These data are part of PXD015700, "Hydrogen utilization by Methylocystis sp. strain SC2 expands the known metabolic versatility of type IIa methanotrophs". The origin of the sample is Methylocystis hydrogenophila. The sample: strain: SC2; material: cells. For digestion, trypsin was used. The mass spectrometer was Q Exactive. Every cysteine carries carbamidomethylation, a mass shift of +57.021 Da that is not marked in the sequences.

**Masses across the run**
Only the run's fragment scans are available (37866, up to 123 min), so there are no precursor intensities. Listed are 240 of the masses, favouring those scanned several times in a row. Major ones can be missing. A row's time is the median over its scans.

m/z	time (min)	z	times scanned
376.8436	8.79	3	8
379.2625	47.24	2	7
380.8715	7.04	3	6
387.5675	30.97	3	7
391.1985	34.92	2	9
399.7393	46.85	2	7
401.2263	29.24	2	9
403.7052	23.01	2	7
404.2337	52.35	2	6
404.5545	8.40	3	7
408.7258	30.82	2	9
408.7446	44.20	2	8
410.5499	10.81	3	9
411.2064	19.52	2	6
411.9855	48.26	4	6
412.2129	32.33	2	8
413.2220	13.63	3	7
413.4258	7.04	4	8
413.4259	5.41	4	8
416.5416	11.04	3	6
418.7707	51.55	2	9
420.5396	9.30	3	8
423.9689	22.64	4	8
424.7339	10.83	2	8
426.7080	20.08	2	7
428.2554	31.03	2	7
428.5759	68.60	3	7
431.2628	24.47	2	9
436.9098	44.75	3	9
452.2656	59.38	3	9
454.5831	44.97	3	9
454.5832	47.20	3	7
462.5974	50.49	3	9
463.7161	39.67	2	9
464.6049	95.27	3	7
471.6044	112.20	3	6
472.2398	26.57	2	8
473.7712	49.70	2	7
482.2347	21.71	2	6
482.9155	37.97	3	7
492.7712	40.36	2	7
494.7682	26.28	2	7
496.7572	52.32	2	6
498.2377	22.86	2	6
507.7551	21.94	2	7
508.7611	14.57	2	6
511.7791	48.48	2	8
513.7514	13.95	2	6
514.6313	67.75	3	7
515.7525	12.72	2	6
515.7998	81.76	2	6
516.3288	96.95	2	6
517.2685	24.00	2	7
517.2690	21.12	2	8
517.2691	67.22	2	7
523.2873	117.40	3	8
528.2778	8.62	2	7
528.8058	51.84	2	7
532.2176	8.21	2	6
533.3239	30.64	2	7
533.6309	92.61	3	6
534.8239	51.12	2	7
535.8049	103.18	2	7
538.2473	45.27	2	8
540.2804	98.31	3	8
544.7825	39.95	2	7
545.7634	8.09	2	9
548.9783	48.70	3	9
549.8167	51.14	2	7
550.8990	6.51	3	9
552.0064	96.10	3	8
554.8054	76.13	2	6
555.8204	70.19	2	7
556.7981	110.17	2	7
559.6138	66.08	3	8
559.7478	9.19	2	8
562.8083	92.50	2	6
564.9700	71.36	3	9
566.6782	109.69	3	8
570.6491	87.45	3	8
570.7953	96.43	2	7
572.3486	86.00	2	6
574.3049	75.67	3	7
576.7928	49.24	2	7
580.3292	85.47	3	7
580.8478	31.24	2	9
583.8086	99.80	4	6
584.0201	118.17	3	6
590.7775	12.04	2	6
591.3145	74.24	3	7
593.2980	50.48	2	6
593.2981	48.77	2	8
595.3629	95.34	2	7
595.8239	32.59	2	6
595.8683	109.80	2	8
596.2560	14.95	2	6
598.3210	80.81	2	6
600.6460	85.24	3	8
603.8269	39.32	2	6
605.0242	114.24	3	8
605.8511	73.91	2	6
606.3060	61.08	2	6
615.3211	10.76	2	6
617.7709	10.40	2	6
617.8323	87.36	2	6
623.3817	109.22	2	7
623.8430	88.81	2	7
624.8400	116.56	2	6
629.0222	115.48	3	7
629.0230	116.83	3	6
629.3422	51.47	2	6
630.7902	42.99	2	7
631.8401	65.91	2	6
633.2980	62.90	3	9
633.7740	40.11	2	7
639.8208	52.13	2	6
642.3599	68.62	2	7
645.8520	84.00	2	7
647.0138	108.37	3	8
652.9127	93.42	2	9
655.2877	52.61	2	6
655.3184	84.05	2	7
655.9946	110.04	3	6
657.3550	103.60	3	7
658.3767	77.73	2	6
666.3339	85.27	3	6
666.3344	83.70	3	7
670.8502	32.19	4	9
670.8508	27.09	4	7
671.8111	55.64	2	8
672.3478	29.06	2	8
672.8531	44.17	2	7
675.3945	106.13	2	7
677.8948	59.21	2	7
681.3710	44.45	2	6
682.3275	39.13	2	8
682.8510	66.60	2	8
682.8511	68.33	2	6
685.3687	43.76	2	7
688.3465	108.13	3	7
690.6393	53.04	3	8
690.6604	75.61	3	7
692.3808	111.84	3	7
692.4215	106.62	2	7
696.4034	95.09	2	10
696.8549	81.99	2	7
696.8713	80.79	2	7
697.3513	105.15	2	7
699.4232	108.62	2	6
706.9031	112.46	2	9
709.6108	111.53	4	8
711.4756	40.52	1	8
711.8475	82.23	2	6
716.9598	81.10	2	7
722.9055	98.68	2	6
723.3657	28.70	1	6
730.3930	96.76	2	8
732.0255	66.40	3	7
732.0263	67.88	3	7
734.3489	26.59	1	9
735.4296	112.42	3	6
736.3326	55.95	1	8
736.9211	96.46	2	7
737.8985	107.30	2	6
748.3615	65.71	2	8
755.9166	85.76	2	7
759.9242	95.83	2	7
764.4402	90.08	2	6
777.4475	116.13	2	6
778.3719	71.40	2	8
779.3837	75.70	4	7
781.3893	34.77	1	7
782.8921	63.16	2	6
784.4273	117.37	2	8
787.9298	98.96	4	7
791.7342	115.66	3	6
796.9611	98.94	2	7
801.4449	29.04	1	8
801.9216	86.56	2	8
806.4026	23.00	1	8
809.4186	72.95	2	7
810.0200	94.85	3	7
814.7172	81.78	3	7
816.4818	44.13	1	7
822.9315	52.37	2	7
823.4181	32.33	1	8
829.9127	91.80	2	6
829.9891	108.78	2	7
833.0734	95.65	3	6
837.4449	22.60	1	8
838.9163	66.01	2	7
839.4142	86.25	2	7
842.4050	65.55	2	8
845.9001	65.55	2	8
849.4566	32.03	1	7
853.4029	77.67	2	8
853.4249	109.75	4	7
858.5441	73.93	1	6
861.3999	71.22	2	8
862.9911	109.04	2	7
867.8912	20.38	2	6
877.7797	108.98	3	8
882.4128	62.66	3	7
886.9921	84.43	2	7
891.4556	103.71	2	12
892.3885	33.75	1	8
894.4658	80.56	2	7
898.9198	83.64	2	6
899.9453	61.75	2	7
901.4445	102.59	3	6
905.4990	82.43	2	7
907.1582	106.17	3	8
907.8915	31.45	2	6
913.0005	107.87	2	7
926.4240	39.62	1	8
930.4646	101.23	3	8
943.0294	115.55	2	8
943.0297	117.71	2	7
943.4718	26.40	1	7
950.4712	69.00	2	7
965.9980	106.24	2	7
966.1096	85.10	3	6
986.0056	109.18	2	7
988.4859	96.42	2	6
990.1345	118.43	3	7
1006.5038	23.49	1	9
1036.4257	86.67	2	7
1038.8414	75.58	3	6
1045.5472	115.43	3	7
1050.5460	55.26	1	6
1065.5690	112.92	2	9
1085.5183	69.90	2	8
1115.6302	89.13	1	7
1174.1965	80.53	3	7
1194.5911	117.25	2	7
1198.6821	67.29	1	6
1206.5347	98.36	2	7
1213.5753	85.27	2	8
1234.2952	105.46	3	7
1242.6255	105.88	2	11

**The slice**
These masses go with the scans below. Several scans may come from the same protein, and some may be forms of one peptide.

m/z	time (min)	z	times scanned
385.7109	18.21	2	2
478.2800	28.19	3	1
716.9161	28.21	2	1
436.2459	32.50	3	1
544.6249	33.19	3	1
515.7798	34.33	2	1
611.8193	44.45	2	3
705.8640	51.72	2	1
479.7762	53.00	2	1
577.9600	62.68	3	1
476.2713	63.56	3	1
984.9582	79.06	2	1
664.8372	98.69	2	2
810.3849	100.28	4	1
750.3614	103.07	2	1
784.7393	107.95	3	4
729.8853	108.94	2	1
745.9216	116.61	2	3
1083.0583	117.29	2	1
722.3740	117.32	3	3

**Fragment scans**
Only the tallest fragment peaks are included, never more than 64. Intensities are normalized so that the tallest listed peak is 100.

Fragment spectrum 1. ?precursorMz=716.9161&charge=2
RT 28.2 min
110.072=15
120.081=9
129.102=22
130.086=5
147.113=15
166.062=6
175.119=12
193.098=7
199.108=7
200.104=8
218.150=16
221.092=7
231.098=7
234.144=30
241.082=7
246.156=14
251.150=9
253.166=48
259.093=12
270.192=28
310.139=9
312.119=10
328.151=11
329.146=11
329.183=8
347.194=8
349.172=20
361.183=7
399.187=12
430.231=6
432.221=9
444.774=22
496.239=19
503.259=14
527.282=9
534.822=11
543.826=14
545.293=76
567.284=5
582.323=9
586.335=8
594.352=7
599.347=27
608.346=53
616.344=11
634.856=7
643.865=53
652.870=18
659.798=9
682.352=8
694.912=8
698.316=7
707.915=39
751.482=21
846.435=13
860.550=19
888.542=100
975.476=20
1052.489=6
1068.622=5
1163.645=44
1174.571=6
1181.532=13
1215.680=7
Best match: IRPVITAHPTEAK 0.99
Source protein: Phosphoenolpyruvate carboxylase (ppc, A0A3G8M6Q0, Methylocystis rosea)
Ion assignments:
ion	m/z
y1	147.113
y2	218.150
y3	347.194
y5	545.293
y6	682.352
y11	1163.645
y11++	582.323
b2	270.192
b7	751.482
b8	888.542
b8++	444.774
b10++	543.826
b11	1215.680
b11++	608.346
b12++	643.865
y1-H2O	129.102
y1-NH3	130.086
y3-H2O	329.183
y4-H2O	430.231
y5-H2O	527.282
b2-NH3	253.166
b10-H2O	1068.622
b10-H2O++	534.822
b11-H2O++	599.347
b12-H2O++	634.856
a8	860.550
precursor-H2O++	707.915
int. PT	199.108
int. TE	231.098
int. PTE-H2O	310.139
int. PTE	328.151
int. PTEA	399.187
immonium H	110.072

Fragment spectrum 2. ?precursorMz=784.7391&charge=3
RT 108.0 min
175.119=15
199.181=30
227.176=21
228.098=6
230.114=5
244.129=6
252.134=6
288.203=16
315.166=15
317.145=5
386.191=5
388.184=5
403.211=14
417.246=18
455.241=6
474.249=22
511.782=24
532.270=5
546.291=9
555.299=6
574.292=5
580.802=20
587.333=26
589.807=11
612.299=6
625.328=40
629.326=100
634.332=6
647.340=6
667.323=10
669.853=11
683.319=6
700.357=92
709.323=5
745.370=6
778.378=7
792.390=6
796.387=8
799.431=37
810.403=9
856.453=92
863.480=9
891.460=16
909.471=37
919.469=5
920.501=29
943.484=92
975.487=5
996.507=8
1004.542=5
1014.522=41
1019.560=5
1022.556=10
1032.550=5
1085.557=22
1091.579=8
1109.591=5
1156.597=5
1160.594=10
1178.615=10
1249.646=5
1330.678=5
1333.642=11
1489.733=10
Best match: LLGTFDYVLSSAAASGVAPDEIR 0.99
Source protein: Phosphoenolpyruvate carboxylase (ppc, A0A3G8M6Q0, Methylocystis rosea)
Ion assignments:
ion	m/z
y1	175.119
y2	288.203
y3	417.246
y4	532.270
y5	629.326
y5++	315.166
y6	700.357
y7	799.431
y8	856.453
y9	943.484
y10	1014.522
y11	1085.557
y12	1156.597
b2	227.176
b6	647.340
b7	810.403
b8	909.471
b9	1022.556
b10	1109.591
y5-NH3	612.299
y10-H2O	996.507
y19-H2O++	975.487
b7-H2O	792.390
b8-H2O	891.460
b9-H2O	1004.542
b10-H2O	1091.579
b11-H2O	1178.615
b12-H2O	1249.646
a2	199.181
int. SAA	230.114
int. SGV	244.129
int. SSAA	317.145

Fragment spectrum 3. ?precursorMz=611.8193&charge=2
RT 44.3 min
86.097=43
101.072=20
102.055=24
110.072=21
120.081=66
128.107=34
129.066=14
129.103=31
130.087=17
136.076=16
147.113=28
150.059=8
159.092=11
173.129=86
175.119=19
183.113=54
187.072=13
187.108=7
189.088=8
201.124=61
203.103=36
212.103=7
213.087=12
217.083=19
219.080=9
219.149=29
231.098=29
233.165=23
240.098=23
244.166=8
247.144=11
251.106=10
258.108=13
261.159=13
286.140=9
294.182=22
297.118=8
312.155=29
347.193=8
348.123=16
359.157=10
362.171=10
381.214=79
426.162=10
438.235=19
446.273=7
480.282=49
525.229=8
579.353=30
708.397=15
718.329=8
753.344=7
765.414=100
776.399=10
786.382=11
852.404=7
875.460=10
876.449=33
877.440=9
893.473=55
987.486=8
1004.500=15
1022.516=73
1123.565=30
Best match: VTEQGEVVSFK 0.99
Source protein: Phosphoenolpyruvate carboxylase (ppc, A0A3G8M6Q0, Methylocystis rosea)
Ion assignments:
ion	m/z
y1	147.113
y2	294.182
y3	381.214
y4	480.282
y5	579.353
y6	708.397
y7	765.414
y8	893.473
y9	1022.516
y10	1123.565
b2	201.124
y1-H2O	129.103
y1-NH3	130.087
y8-H2O	875.460
y8-NH3	876.449
y8-H2O++	438.235
y9-H2O	1004.500
b2-H2O	183.113
b3-H2O	312.155
a2	173.129
int. GE	187.072
int. VS	187.108
int. TE-CO	203.103
int. TE-H2O	213.087
int. TE	231.098
int. EQ-H2O	240.098
int. EQ	258.108
int. GEV	286.140
int. TEQ	359.157
immonium Q	101.072
immonium E	102.055
immonium F	120.081

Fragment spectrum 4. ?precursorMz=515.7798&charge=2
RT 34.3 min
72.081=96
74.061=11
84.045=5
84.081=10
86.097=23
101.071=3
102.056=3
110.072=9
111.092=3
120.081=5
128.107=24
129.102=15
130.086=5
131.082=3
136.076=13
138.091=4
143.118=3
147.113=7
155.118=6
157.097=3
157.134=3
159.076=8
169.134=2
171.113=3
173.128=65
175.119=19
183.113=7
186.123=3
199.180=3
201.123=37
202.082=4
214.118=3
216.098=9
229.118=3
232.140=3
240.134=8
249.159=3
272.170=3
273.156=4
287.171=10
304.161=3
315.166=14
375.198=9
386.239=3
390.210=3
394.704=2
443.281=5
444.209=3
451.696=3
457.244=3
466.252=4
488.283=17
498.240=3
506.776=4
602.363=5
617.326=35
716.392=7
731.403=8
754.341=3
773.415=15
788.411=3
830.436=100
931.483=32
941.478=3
Best match: VTGGVELAER 0.99
Source protein: Phosphoenolpyruvate carboxylase (ppc, A0A3G8M6Q0, Methylocystis rosea)
Ion assignments:
ion	m/z
y1	175.119
y2	304.161
y3	375.198
y4	488.283
y5	617.326
y6	716.392
y7	773.415
y8	830.436
y9	931.483
b2	201.123
b4	315.166
y9-H2O++	457.244
b2-H2O	183.113
b3-H2O	240.134
a2	173.128
a4	287.171
precursor-H2O++	506.776
int. GV-CO	129.102
int. TG-CO	131.082
int. GV	157.097
int. TG	159.076
int. GGV	214.118
int. TGG	216.098
int. VE	229.118
immonium V	72.081
immonium T	74.061
immonium E-H2O	84.045
immonium L/I	86.097
immonium E	102.056

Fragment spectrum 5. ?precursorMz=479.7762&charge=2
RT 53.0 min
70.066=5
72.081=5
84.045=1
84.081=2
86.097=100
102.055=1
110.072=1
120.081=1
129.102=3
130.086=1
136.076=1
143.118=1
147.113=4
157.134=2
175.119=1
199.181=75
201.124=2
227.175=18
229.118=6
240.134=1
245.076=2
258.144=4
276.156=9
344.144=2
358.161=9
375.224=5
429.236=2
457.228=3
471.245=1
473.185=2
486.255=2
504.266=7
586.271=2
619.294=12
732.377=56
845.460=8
Best match: LIIDEVEK 0.60; LILDEVEK 0.35
Source protein: Phosphoenolpyruvate carboxylase (ppc, A0A3G8M6Q0, Methylocystis rosea)
Ion assignments, taking the likeliest candidate:
ion	m/z
y1	147.113
y2	276.156
y3	375.224
y4	504.266
y5	619.294
y6	732.377
y7	845.460
b2	227.175
y1-H2O	129.102
y1-NH3	130.086
y2-H2O	258.144
y4-H2O	486.255
a2	199.181
int. ID-CO	201.124
int. ID	229.118
int. DE	245.076
int. DEV	344.144
int. IDE	358.161
int. IDEV	457.228
int. IIDE	471.245
int. DEVE	473.185
immonium V	72.081
immonium E-H2O	84.045
immonium K-NH3	84.081
immonium L/I	86.097
immonium E	102.055

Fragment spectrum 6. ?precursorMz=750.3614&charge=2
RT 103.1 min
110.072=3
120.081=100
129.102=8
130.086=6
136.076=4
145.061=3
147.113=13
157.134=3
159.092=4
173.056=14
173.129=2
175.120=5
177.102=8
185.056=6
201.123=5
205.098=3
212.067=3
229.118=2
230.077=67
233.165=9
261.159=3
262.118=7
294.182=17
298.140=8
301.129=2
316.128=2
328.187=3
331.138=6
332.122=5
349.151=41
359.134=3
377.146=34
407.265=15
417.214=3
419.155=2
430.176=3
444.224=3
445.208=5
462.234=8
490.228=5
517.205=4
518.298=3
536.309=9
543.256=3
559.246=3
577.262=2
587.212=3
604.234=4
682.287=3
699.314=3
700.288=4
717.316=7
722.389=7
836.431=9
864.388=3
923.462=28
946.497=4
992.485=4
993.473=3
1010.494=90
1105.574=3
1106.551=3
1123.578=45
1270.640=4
Best match: DGGFLSSNWELFK 0.99
Source protein: Phosphoenolpyruvate carboxylase (ppc, A0A3G8M6Q0, Methylocystis rosea)
Ion assignments:
ion	m/z
y1	147.113
y2	294.182
y3	407.265
y4	536.309
y5	722.389
y6	836.431
y7	923.462
y7++	462.234
y8	1010.494
y9	1123.578
y10	1270.640
b2	173.056
b3	230.077
b4	377.146
b5	490.228
b6	577.262
y1-H2O	129.102
y1-NH3	130.086
y4-H2O	518.298
y8-H2O	992.485
y8-NH3	993.473
y9-H2O	1105.574
y9-NH3	1106.551
b3-H2O	212.067
b4-H2O	359.134
b6-H2O	559.246
a2	145.061
a4	349.151
int. LS-CO	173.129
int. GF-CO	177.102
int. LS	201.123
int. GF	205.098
int. FL-CO	233.165
int. FL	261.159
int. GGF	262.118
int. NW	301.129
int. WE	316.128
int. SNWE	517.205
int. NWEL	543.256
immonium F	120.081
immonium W	159.092

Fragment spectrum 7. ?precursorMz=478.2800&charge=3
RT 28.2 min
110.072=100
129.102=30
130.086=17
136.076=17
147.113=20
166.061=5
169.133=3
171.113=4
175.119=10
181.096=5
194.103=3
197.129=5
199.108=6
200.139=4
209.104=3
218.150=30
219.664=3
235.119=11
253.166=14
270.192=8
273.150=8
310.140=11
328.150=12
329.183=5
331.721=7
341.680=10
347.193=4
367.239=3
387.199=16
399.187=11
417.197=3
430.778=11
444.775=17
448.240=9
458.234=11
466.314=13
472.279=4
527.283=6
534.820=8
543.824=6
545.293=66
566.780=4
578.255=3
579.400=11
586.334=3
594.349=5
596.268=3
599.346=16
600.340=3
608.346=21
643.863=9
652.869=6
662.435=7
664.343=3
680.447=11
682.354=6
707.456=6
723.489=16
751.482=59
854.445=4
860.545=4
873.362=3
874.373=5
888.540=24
The same neutral mass as scan 1, in a different charge state and at about the same time. The peaks in common include scan 1's b10++, b11++, b12++, y1, y2, y3, y5 and y6.
Best match: IRPVITAHPTEAK 0.99
Source protein: Phosphoenolpyruvate carboxylase (ppc, A0A3G8M6Q0, Methylocystis rosea)
Ion assignments:
ion	m/z
y1	147.113
y2	218.150
y3	347.193
y4	448.240
y5	545.293
y5++	273.150
y6	682.354
y6++	341.680
y8	854.445
b2	270.192
b4	466.314
b5	579.400
b6	680.447
b7	751.482
b8	888.540
b8++	444.775
b10++	543.824
b11++	608.346
b12++	643.863
y1-H2O	129.102
y1-NH3	130.086
y2-H2O	200.139
y3-H2O	329.183
y5-H2O	527.283
y6-H2O	664.343
b2-NH3	253.166
b3-H2O++	175.119
b6-H2O	662.435
b6-H2O++	331.721
b10-H2O++	534.820
b11-H2O++	599.346
a7	723.489
a8	860.545
precursor-H2O+++	472.279
int. PV-CO	169.133
int. PT-CO	171.113
int. PT-H2O	181.096
int. PV	197.129
int. PT	199.108
int. AH	209.104
int. HP	235.119
int. PTE-H2O	310.140
int. PTE	328.150
int. PTEA	399.187
immonium H	110.072

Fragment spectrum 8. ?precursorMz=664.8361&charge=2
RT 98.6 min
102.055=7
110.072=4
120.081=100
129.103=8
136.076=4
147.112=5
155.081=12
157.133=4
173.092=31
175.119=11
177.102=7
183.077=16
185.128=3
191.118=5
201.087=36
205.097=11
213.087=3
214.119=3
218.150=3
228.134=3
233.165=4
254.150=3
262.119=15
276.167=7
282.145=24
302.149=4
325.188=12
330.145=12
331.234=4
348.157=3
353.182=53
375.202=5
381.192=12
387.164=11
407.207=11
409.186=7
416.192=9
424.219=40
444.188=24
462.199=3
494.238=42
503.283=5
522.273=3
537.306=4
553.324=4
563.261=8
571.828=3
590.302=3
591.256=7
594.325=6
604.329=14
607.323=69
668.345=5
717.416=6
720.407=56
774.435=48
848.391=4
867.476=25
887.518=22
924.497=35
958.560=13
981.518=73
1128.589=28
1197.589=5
Best match: EAFGGFILSMTR 0.99
Source protein: Phosphoenolpyruvate carboxylase (ppc, A0A3G8M6Q0, Methylocystis rosea)
Ion assignments:
ion	m/z
y1	175.119
y2	276.167
y3	407.207
y4	494.238
y5	607.323
y6	720.407
y7	867.476
y8	924.497
y9	981.518
y10	1128.589
b2	201.087
b3	348.157
b5	462.199
y5-NH3	590.302
b2-H2O	183.077
b3-H2O	330.145
b4-H2O	387.164
b5-H2O	444.188
b6-H2O	591.256
a1	102.055
a2	173.092
int. FG-CO	177.102
int. FG	205.097
int. FGG	262.119
int. GGFI	375.202
int. FGGF	409.186
immonium F	120.081

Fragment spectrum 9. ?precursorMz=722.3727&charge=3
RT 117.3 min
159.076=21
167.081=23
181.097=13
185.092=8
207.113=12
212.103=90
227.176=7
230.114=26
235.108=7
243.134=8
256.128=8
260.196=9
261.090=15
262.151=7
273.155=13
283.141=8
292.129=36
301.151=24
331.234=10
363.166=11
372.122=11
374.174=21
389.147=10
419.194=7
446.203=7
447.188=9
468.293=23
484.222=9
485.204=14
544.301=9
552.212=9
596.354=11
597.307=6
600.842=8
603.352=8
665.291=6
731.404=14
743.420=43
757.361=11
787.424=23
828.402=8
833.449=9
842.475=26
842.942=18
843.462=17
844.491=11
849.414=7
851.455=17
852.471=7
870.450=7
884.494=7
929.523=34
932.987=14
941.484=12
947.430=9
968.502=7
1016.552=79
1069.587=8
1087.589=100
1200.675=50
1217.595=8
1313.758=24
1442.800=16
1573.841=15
Best match: GTAAYQMELLASSVFQHALK 0.99
Source protein: Phosphoenolpyruvate carboxylase (ppc, A0A3G8M6Q0, Methylocystis rosea)
Ion assignments:
ion	m/z
y2	260.196
y3	331.234
y4	468.293
y5	596.354
y6	743.420
y8	929.523
y9	1016.552
y10	1087.589
y10++	544.301
y11	1200.675
y11++	600.842
y12	1313.758
y13	1442.800
y14	1573.841
y14++	787.424
y15++	851.455
y16++	932.987
y17++	968.502
b2	159.076
b3	230.114
b4	301.151
y10-H2O	1069.587
y15-NH3++	842.942
b3-H2O	212.103
b4-H2O	283.141
b5-H2O	446.203
b9-H2O	947.430
a4	273.155
int. AY-CO	207.113
int. LL	227.176
int. AY	235.108
int. EL	243.134
int. ME	261.090
int. YQ	292.129
int. AYQ	363.166
int. MEL	374.174
int. QME	389.147
int. YQME	552.212

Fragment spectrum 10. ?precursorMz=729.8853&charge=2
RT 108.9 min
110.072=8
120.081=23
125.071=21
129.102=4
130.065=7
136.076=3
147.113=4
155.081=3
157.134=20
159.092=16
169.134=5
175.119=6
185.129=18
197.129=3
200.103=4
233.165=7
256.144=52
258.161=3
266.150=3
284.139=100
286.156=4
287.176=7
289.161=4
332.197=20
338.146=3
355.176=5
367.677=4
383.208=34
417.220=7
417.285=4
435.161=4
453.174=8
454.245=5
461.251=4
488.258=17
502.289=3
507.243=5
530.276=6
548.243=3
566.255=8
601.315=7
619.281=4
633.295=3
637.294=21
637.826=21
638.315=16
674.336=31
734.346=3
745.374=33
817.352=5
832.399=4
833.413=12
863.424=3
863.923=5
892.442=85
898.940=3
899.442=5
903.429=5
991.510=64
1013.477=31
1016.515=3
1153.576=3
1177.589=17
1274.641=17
Best match: AIPWVFAWAQNR 0.99
Source protein: Phosphoenolpyruvate carboxylase (ppc, A0A3G8M6Q0, Methylocystis rosea)
Ion assignments:
ion	m/z
y1	175.119
y2	289.161
y3	417.220
y4	488.258
y5	674.336
y6	745.374
y7	892.442
y8	991.510
y9	1177.589
y10	1274.641
y10++	637.826
b2	185.129
b10-NH3	1153.576
a2	157.134
int. AQ	200.103
int. PW-CO	256.144
int. WV-CO	258.161
int. PW	284.139
int. WV	286.156
int. PWV	383.208
int. PWVF	530.276
int. PWVFA	601.315
immonium F	120.081
immonium W	159.092
Probably mixed in: EAHDIAPVPWAGAAMLEHLAAQGDWQK (4+, m/z 728.86): y1 147.113, b3 338.146, b4 453.174, y3 461.251, b5 566.255, y5 633.295, b6 637.294, b7 734.346, y7 832.399, b8 833.413, y8 903.429, y9 1016.515

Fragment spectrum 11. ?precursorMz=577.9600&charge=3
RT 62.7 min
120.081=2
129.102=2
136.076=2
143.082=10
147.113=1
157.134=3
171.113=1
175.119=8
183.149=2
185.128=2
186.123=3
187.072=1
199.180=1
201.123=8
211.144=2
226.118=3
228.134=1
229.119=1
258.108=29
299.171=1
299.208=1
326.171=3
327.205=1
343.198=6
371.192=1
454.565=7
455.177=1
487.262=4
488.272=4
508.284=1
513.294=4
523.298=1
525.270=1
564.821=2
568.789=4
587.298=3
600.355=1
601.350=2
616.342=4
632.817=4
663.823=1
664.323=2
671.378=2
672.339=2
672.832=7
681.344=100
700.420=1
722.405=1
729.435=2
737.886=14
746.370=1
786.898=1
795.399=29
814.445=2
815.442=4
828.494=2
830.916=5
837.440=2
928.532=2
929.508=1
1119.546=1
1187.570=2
Best match: AADIPQSFREELAER 0.99
Source protein: Phosphoenolpyruvate carboxylase (ppc, A0A3G8M6Q0, Methylocystis rosea)
Ion assignments:
ion	m/z
y1	175.119
y6	746.370
y8++	525.270
y9++	568.789
y10++	632.817
y11++	681.344
y12++	737.886
y13++	795.399
y14++	830.916
b2	143.082
b3	258.108
b4	371.192
y9-NH3	1119.546
y11-H2O++	672.339
y11-NH3++	672.832
a4	343.198
int. LA-CO	157.134
int. IP-CO	183.149
int. LA	185.128
int. AD	187.072
int. DI-CO	201.123
int. IP	211.144
int. PQ	226.118
int. DI	229.119
int. DIP	326.171
immonium F	120.081

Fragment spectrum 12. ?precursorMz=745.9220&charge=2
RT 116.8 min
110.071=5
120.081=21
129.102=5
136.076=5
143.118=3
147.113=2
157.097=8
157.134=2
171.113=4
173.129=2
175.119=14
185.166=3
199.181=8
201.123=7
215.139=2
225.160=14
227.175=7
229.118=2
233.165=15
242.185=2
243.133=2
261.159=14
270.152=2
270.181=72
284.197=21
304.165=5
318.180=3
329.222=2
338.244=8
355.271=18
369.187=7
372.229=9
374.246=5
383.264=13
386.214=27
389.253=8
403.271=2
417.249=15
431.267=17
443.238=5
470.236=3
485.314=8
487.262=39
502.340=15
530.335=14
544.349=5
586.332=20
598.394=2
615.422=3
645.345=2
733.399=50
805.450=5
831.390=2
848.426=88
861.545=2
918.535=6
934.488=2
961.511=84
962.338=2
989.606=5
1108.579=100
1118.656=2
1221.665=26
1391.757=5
Best match: unknown

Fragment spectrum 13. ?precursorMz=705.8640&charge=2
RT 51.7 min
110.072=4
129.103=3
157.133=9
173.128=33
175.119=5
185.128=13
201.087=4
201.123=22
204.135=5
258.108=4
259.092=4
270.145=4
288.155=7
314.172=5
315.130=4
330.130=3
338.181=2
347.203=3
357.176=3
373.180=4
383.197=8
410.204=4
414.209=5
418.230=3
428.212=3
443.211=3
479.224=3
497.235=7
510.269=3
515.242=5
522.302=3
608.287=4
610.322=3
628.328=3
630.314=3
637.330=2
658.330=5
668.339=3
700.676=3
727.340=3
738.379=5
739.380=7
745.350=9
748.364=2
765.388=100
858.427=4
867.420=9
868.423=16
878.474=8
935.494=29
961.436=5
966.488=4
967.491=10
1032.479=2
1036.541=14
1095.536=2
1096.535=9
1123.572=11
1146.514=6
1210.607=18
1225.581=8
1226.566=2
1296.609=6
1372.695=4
Best match: SLSSTGLPSAYATR 0.99
Source protein: Phosphoenolpyruvate carboxylase (ppc, A0A3G8M6Q0, Methylocystis rosea)
Ion assignments:
ion	m/z
y1	175.119
y3	347.203
y4	510.269
y6	668.339
y7	765.388
y7++	383.197
y8	878.474
y9	935.494
y10	1036.541
y11	1123.572
y12	1210.607
b2	201.123
b3	288.155
y7-NH3	748.364
b3-H2O	270.145
b4-H2O	357.176
b6-H2O	515.242
b7-H2O	628.328
a2	173.128
Probably mixed in: IAEEVETDAIYR (2+, m/z 704.85): b2 185.128, b3 314.172, y2 338.181, b4 443.211, y4 522.302, y5 637.330, y6 738.379, y7 867.420, y8 966.488, y9 1095.536

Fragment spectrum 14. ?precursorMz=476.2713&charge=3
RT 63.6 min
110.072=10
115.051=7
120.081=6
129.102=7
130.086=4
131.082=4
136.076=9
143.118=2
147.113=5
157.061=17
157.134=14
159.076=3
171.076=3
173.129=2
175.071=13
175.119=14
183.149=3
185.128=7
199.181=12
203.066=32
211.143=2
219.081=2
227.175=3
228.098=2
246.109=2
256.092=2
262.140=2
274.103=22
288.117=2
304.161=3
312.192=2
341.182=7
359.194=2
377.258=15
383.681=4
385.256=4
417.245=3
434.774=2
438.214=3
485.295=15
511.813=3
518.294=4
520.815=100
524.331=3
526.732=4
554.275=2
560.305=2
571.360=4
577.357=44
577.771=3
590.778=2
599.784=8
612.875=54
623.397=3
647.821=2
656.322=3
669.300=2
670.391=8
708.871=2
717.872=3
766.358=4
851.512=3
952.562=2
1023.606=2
Best match: SDALATDLVRPLR 0.99
Source protein: Phosphoenolpyruvate carboxylase (ppc, A0A3G8M6Q0, Methylocystis rosea)
Ion assignments:
ion	m/z
y1	175.119
y3	385.256
y6++	377.258
y7++	434.774
y8++	485.295
y9++	520.815
y10++	577.357
y11++	612.875
y12++	670.391
b2	203.066
b3	274.103
y4-NH3	524.331
y5-NH3	623.397
y7-NH3	851.512
y8-NH3	952.562
y9-H2O++	511.813
b3-H2O	256.092
a2	175.071
a3	246.109
int. AL-CO	157.134
int. PL-CO	183.149
int. AL	185.128
int. PL	211.143
int. ATD	288.117

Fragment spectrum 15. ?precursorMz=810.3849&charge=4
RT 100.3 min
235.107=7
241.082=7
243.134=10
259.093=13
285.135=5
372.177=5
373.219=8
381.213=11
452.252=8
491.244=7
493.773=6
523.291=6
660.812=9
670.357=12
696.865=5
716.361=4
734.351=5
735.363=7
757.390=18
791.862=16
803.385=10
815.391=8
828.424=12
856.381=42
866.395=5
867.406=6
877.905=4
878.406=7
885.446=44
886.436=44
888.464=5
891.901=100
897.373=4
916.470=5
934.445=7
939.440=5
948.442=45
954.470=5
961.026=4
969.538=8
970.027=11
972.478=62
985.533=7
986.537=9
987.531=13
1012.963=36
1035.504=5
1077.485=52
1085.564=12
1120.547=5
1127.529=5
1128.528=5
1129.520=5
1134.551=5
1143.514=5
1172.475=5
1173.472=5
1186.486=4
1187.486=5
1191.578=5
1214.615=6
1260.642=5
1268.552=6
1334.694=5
Best match: SEREEALAPHAEFDEALEEISGASFAAYAK 0.99
Source protein: Phosphoenolpyruvate carboxylase (ppc, A0A3G8M6Q0, Methylocystis rosea)
Ion assignments:
ion	m/z
y3	381.213
y4	452.252
y5	523.291
y6	670.357
y7	757.390
y8	828.424
y9	885.446
y10	972.478
y11	1085.564
y12	1214.615
y21++	1128.528
b7	815.391
b8	886.436
b10	1120.547
b11	1191.578
b12++	660.812
b13++	734.351
b14++	791.862
b15++	856.381
b16++	891.901
b17++	948.442
b18++	1012.963
b19++	1077.485
y10-H2O	954.470
y17-NH3++	877.905
b17-H2O++	939.440
int. SF	235.107
int. EE-H2O	241.082
int. LE	243.134
int. EE	259.093
int. LEE	372.177
y17-NH3++ 13C	878.406

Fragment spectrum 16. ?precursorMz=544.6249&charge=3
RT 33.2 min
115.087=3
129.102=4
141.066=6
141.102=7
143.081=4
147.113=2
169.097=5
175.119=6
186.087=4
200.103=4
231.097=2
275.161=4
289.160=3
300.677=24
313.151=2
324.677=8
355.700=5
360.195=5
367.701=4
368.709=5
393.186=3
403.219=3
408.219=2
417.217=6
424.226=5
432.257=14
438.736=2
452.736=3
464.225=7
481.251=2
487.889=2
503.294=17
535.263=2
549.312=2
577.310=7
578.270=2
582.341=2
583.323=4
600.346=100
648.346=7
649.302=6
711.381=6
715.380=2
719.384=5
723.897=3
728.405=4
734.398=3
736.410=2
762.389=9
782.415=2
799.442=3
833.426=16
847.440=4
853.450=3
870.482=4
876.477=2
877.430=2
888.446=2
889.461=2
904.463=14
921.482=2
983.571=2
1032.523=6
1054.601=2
Best match: GGAPTGHAIAAQPAGSIR 0.99
Source protein: Phosphoenolpyruvate carboxylase (ppc, A0A3G8M6Q0, Methylocystis rosea)
Ion assignments:
ion	m/z
y1	175.119
y4	432.257
y5	503.294
y6	600.346
y6++	300.677
y7	728.405
y8	799.442
y9	870.482
y10	983.571
y11	1054.601
y15++	723.897
b3	186.087
b7	578.270
b8	649.302
b9	762.389
b10	833.426
b10++	417.217
b11	904.463
b11++	452.736
b12	1032.523
y6-H2O	582.341
y6-NH3	583.323
y7-NH3	711.381
y7-H2O++	355.700
y8-NH3	782.415
y9-NH3	853.450
y15-NH3++	715.380
a9	734.398
int. AA-CO	115.087
int. AP-CO	141.102
int. AA	143.081
int. AP	169.097
int. AQ	200.103
int. PAGS	313.151
int. PTGH	393.186
int. PTGHA	464.225
int. PTGHAI	577.310

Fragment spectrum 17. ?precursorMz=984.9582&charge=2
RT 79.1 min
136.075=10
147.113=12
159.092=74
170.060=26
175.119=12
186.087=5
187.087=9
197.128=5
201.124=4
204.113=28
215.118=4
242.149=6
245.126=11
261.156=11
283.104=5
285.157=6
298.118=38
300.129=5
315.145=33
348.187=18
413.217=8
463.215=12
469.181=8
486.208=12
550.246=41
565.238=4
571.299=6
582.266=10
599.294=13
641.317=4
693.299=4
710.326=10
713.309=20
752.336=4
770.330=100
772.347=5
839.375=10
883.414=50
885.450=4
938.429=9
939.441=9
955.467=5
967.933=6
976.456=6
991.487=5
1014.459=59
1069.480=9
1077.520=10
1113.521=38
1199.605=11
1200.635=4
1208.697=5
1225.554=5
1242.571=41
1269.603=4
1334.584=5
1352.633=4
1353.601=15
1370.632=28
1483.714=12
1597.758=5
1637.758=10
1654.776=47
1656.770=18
Best match: WQGNLQEVMIGYSDSNK 0.99
Source protein: Phosphoenolpyruvate carboxylase (ppc, A0A3G8M6Q0, Methylocystis rosea)
Ion assignments:
ion	m/z
y1	147.113
y2	261.156
y3	348.187
y4	463.215
y5	550.246
y6	713.309
y7	770.330
y8	883.414
y9	1014.459
y10	1113.521
y11	1242.571
y12	1370.632
y13	1483.714
y14	1597.758
y15	1654.776
b2	315.145
b4	486.208
b5	599.294
b8	955.467
b10	1199.605
y11-NH3	1225.554
y12-H2O	1352.633
y12-NH3	1353.601
y15-NH3	1637.758
b2-NH3	298.118
b4-NH3	469.181
b5-NH3	582.266
b6-NH3	710.326
b7-NH3	839.375
b8-NH3	938.429
b9-NH3	1069.480
a5	571.299
precursor-NH3++	976.456
int. QG	186.087
int. LQ	242.149
int. GNL	285.157
int. QGN	300.129
int. QGNL	413.217
immonium Y	136.075
immonium W	159.092

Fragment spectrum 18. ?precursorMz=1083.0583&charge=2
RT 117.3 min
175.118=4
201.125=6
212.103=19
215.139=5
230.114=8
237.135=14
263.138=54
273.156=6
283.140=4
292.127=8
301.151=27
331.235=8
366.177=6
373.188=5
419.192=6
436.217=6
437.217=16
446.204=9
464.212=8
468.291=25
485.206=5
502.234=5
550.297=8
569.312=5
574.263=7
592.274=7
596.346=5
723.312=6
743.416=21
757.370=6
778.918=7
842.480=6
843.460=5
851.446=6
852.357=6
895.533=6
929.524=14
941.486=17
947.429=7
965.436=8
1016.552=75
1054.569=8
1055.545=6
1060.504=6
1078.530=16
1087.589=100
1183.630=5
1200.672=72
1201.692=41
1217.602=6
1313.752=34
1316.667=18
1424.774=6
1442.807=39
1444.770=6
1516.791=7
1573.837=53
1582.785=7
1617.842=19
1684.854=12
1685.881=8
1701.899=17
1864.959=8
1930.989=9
The same neutral mass as scan 9, at another charge and at about the same time. Shared peaks include that scan's y8, y9, y10, y11, y12, y13, y14 and y15++.
Best match: GTAAYQMELLASSVFQHALK 0.99
Source protein: Phosphoenolpyruvate carboxylase (ppc, A0A3G8M6Q0, Methylocystis rosea)
Ion assignments:
ion	m/z
y3	331.235
y4	468.291
y5	596.346
y6	743.416
y7	842.480
y8	929.524
y9	1016.552
y10	1087.589
y11	1200.672
y12	1313.752
y13	1442.807
y14	1573.837
y15	1701.899
y15++	851.446
y16	1864.959
b3	230.114
b4	301.151
b5	464.212
b6	592.274
b7	723.312
b8	852.357
b9	965.436
b10	1078.530
y11-NH3	1183.630
y13-H2O	1424.774
y14-NH3++	778.918
y15-NH3	1684.854
b3-H2O	212.103
b4-H2O	283.140
b5-H2O	446.204
b6-H2O	574.263
b9-H2O	947.429
b10-H2O	1060.504
a4	273.156
a5	436.217
int. YQ	292.127
int. QMEL	502.234

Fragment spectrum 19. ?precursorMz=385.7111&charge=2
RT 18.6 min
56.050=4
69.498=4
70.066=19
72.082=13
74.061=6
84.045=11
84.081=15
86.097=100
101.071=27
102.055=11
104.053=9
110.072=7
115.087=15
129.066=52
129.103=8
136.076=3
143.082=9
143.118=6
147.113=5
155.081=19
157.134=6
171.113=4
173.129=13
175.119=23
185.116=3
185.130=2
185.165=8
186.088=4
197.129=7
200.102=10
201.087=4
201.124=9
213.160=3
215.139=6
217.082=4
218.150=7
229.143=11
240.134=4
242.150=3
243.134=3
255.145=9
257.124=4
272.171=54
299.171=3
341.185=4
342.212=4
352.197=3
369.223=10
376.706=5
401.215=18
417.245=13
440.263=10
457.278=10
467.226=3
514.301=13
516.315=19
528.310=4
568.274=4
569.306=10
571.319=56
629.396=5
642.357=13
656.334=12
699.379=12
Best match: AGAGLEPR 0.99
Source protein: Phosphoenolpyruvate carboxylase (ppc, A0A3G8M6Q0, Methylocystis rosea)
Ion assignments:
ion	m/z
y1	175.119
y2	272.171
y3	401.215
y4	514.301
y5	571.319
y6	642.357
y7	699.379
b2	129.066
b3	200.102
b4	257.124
y2-NH3	255.145
y7-H2O++	341.185
b5-H2O	352.197
a2	101.071
precursor-H2O++	376.706
int. GL-CO	143.118
int. GL	171.113
int. GAG	186.088
int. LE-CO	215.139
int. AGL	242.150
int. LE	243.134
int. GAGL	299.171
immonium P	70.066
immonium E-H2O	84.045
immonium L/I	86.097
immonium E	102.055

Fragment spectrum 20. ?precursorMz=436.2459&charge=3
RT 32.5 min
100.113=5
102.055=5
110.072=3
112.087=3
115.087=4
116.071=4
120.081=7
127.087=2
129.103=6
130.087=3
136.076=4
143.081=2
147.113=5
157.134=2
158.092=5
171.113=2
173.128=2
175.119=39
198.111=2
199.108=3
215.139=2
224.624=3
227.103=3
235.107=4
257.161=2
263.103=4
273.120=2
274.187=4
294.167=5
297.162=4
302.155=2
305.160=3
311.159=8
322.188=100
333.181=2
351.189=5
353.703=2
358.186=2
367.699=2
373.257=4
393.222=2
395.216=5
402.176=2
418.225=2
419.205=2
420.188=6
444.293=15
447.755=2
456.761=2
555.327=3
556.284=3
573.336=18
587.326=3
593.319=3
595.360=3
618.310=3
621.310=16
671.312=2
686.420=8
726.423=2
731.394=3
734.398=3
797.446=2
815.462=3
Best match: RHTPEIEAVVR 0.99
Source protein: Phosphoenolpyruvate carboxylase (ppc, A0A3G8M6Q0, Methylocystis rosea)
Ion assignments:
ion	m/z
y1	175.119
y2	274.187
y3	373.257
y4	444.293
y5	573.336
y6	686.420
y7	815.462
y8++	456.761
b2	294.167
b3	395.216
b3++	198.111
b5	621.310
b5++	311.159
b6	734.398
b6++	367.699
y1-NH3	158.092
y2-NH3	257.161
y5-H2O	555.327
y7-H2O	797.446
y8-H2O++	447.755
b5-H2O++	302.155
a5	593.319
immonium E	102.055
immonium H	110.072
immonium R-NH3	112.087

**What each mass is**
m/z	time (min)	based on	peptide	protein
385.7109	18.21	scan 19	AGAGLEPR	ppc
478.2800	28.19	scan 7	IRPVITAHPTEAK	ppc
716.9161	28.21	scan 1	IRPVITAHPTEAK	ppc
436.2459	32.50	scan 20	RHTPEIEAVVR	ppc
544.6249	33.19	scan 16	GGAPTGHAIAAQPAGSIR	ppc
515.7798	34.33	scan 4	VTGGVELAER	ppc
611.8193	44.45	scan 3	VTEQGEVVSFK	ppc
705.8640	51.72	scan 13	SLSSTGLPSAYATR	ppc
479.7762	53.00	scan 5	LIIDEVEK (I or L uncertain)	ppc
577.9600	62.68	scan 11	AADIPQSFREELAER	ppc
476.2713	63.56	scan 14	SDALATDLVRPLR	ppc
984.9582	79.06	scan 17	WQGNLQEVMIGYSDSNK	ppc
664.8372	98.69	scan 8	EAFGGFILSMTR	ppc
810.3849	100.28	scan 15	SEREEALAPHAEFDEALEEISGASFAAYAK	ppc
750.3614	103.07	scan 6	DGGFLSSNWELFK	ppc
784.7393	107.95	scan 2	LLGTFDYVLSSAAASGVAPDEIR	ppc
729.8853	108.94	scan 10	AIPWVFAWAQNR	ppc
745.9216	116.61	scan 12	unknown	-
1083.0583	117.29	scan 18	GTAAYQMELLASSVFQHALK	ppc
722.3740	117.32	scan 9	GTAAYQMELLASSVFQHALK	ppc

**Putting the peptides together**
- Scans 1, 2, 3, 4, 5, 6, 7, 8, 9, 10, 11, 13, 14, 15, 16, 17, 18, 19 and 20: 17 peptides of Phosphoenolpyruvate carboxylase (ppc, A0A3G8M6Q0, Methylocystis rosea). These scans cover residues 10-23, 42-52, 56-63, 103-125, 133-145, 298-312, 381-393, 485-496, 559-588, 617-634, 639-649, 654-703, 746-757, 797-804 and 848-857 of its 917 residues.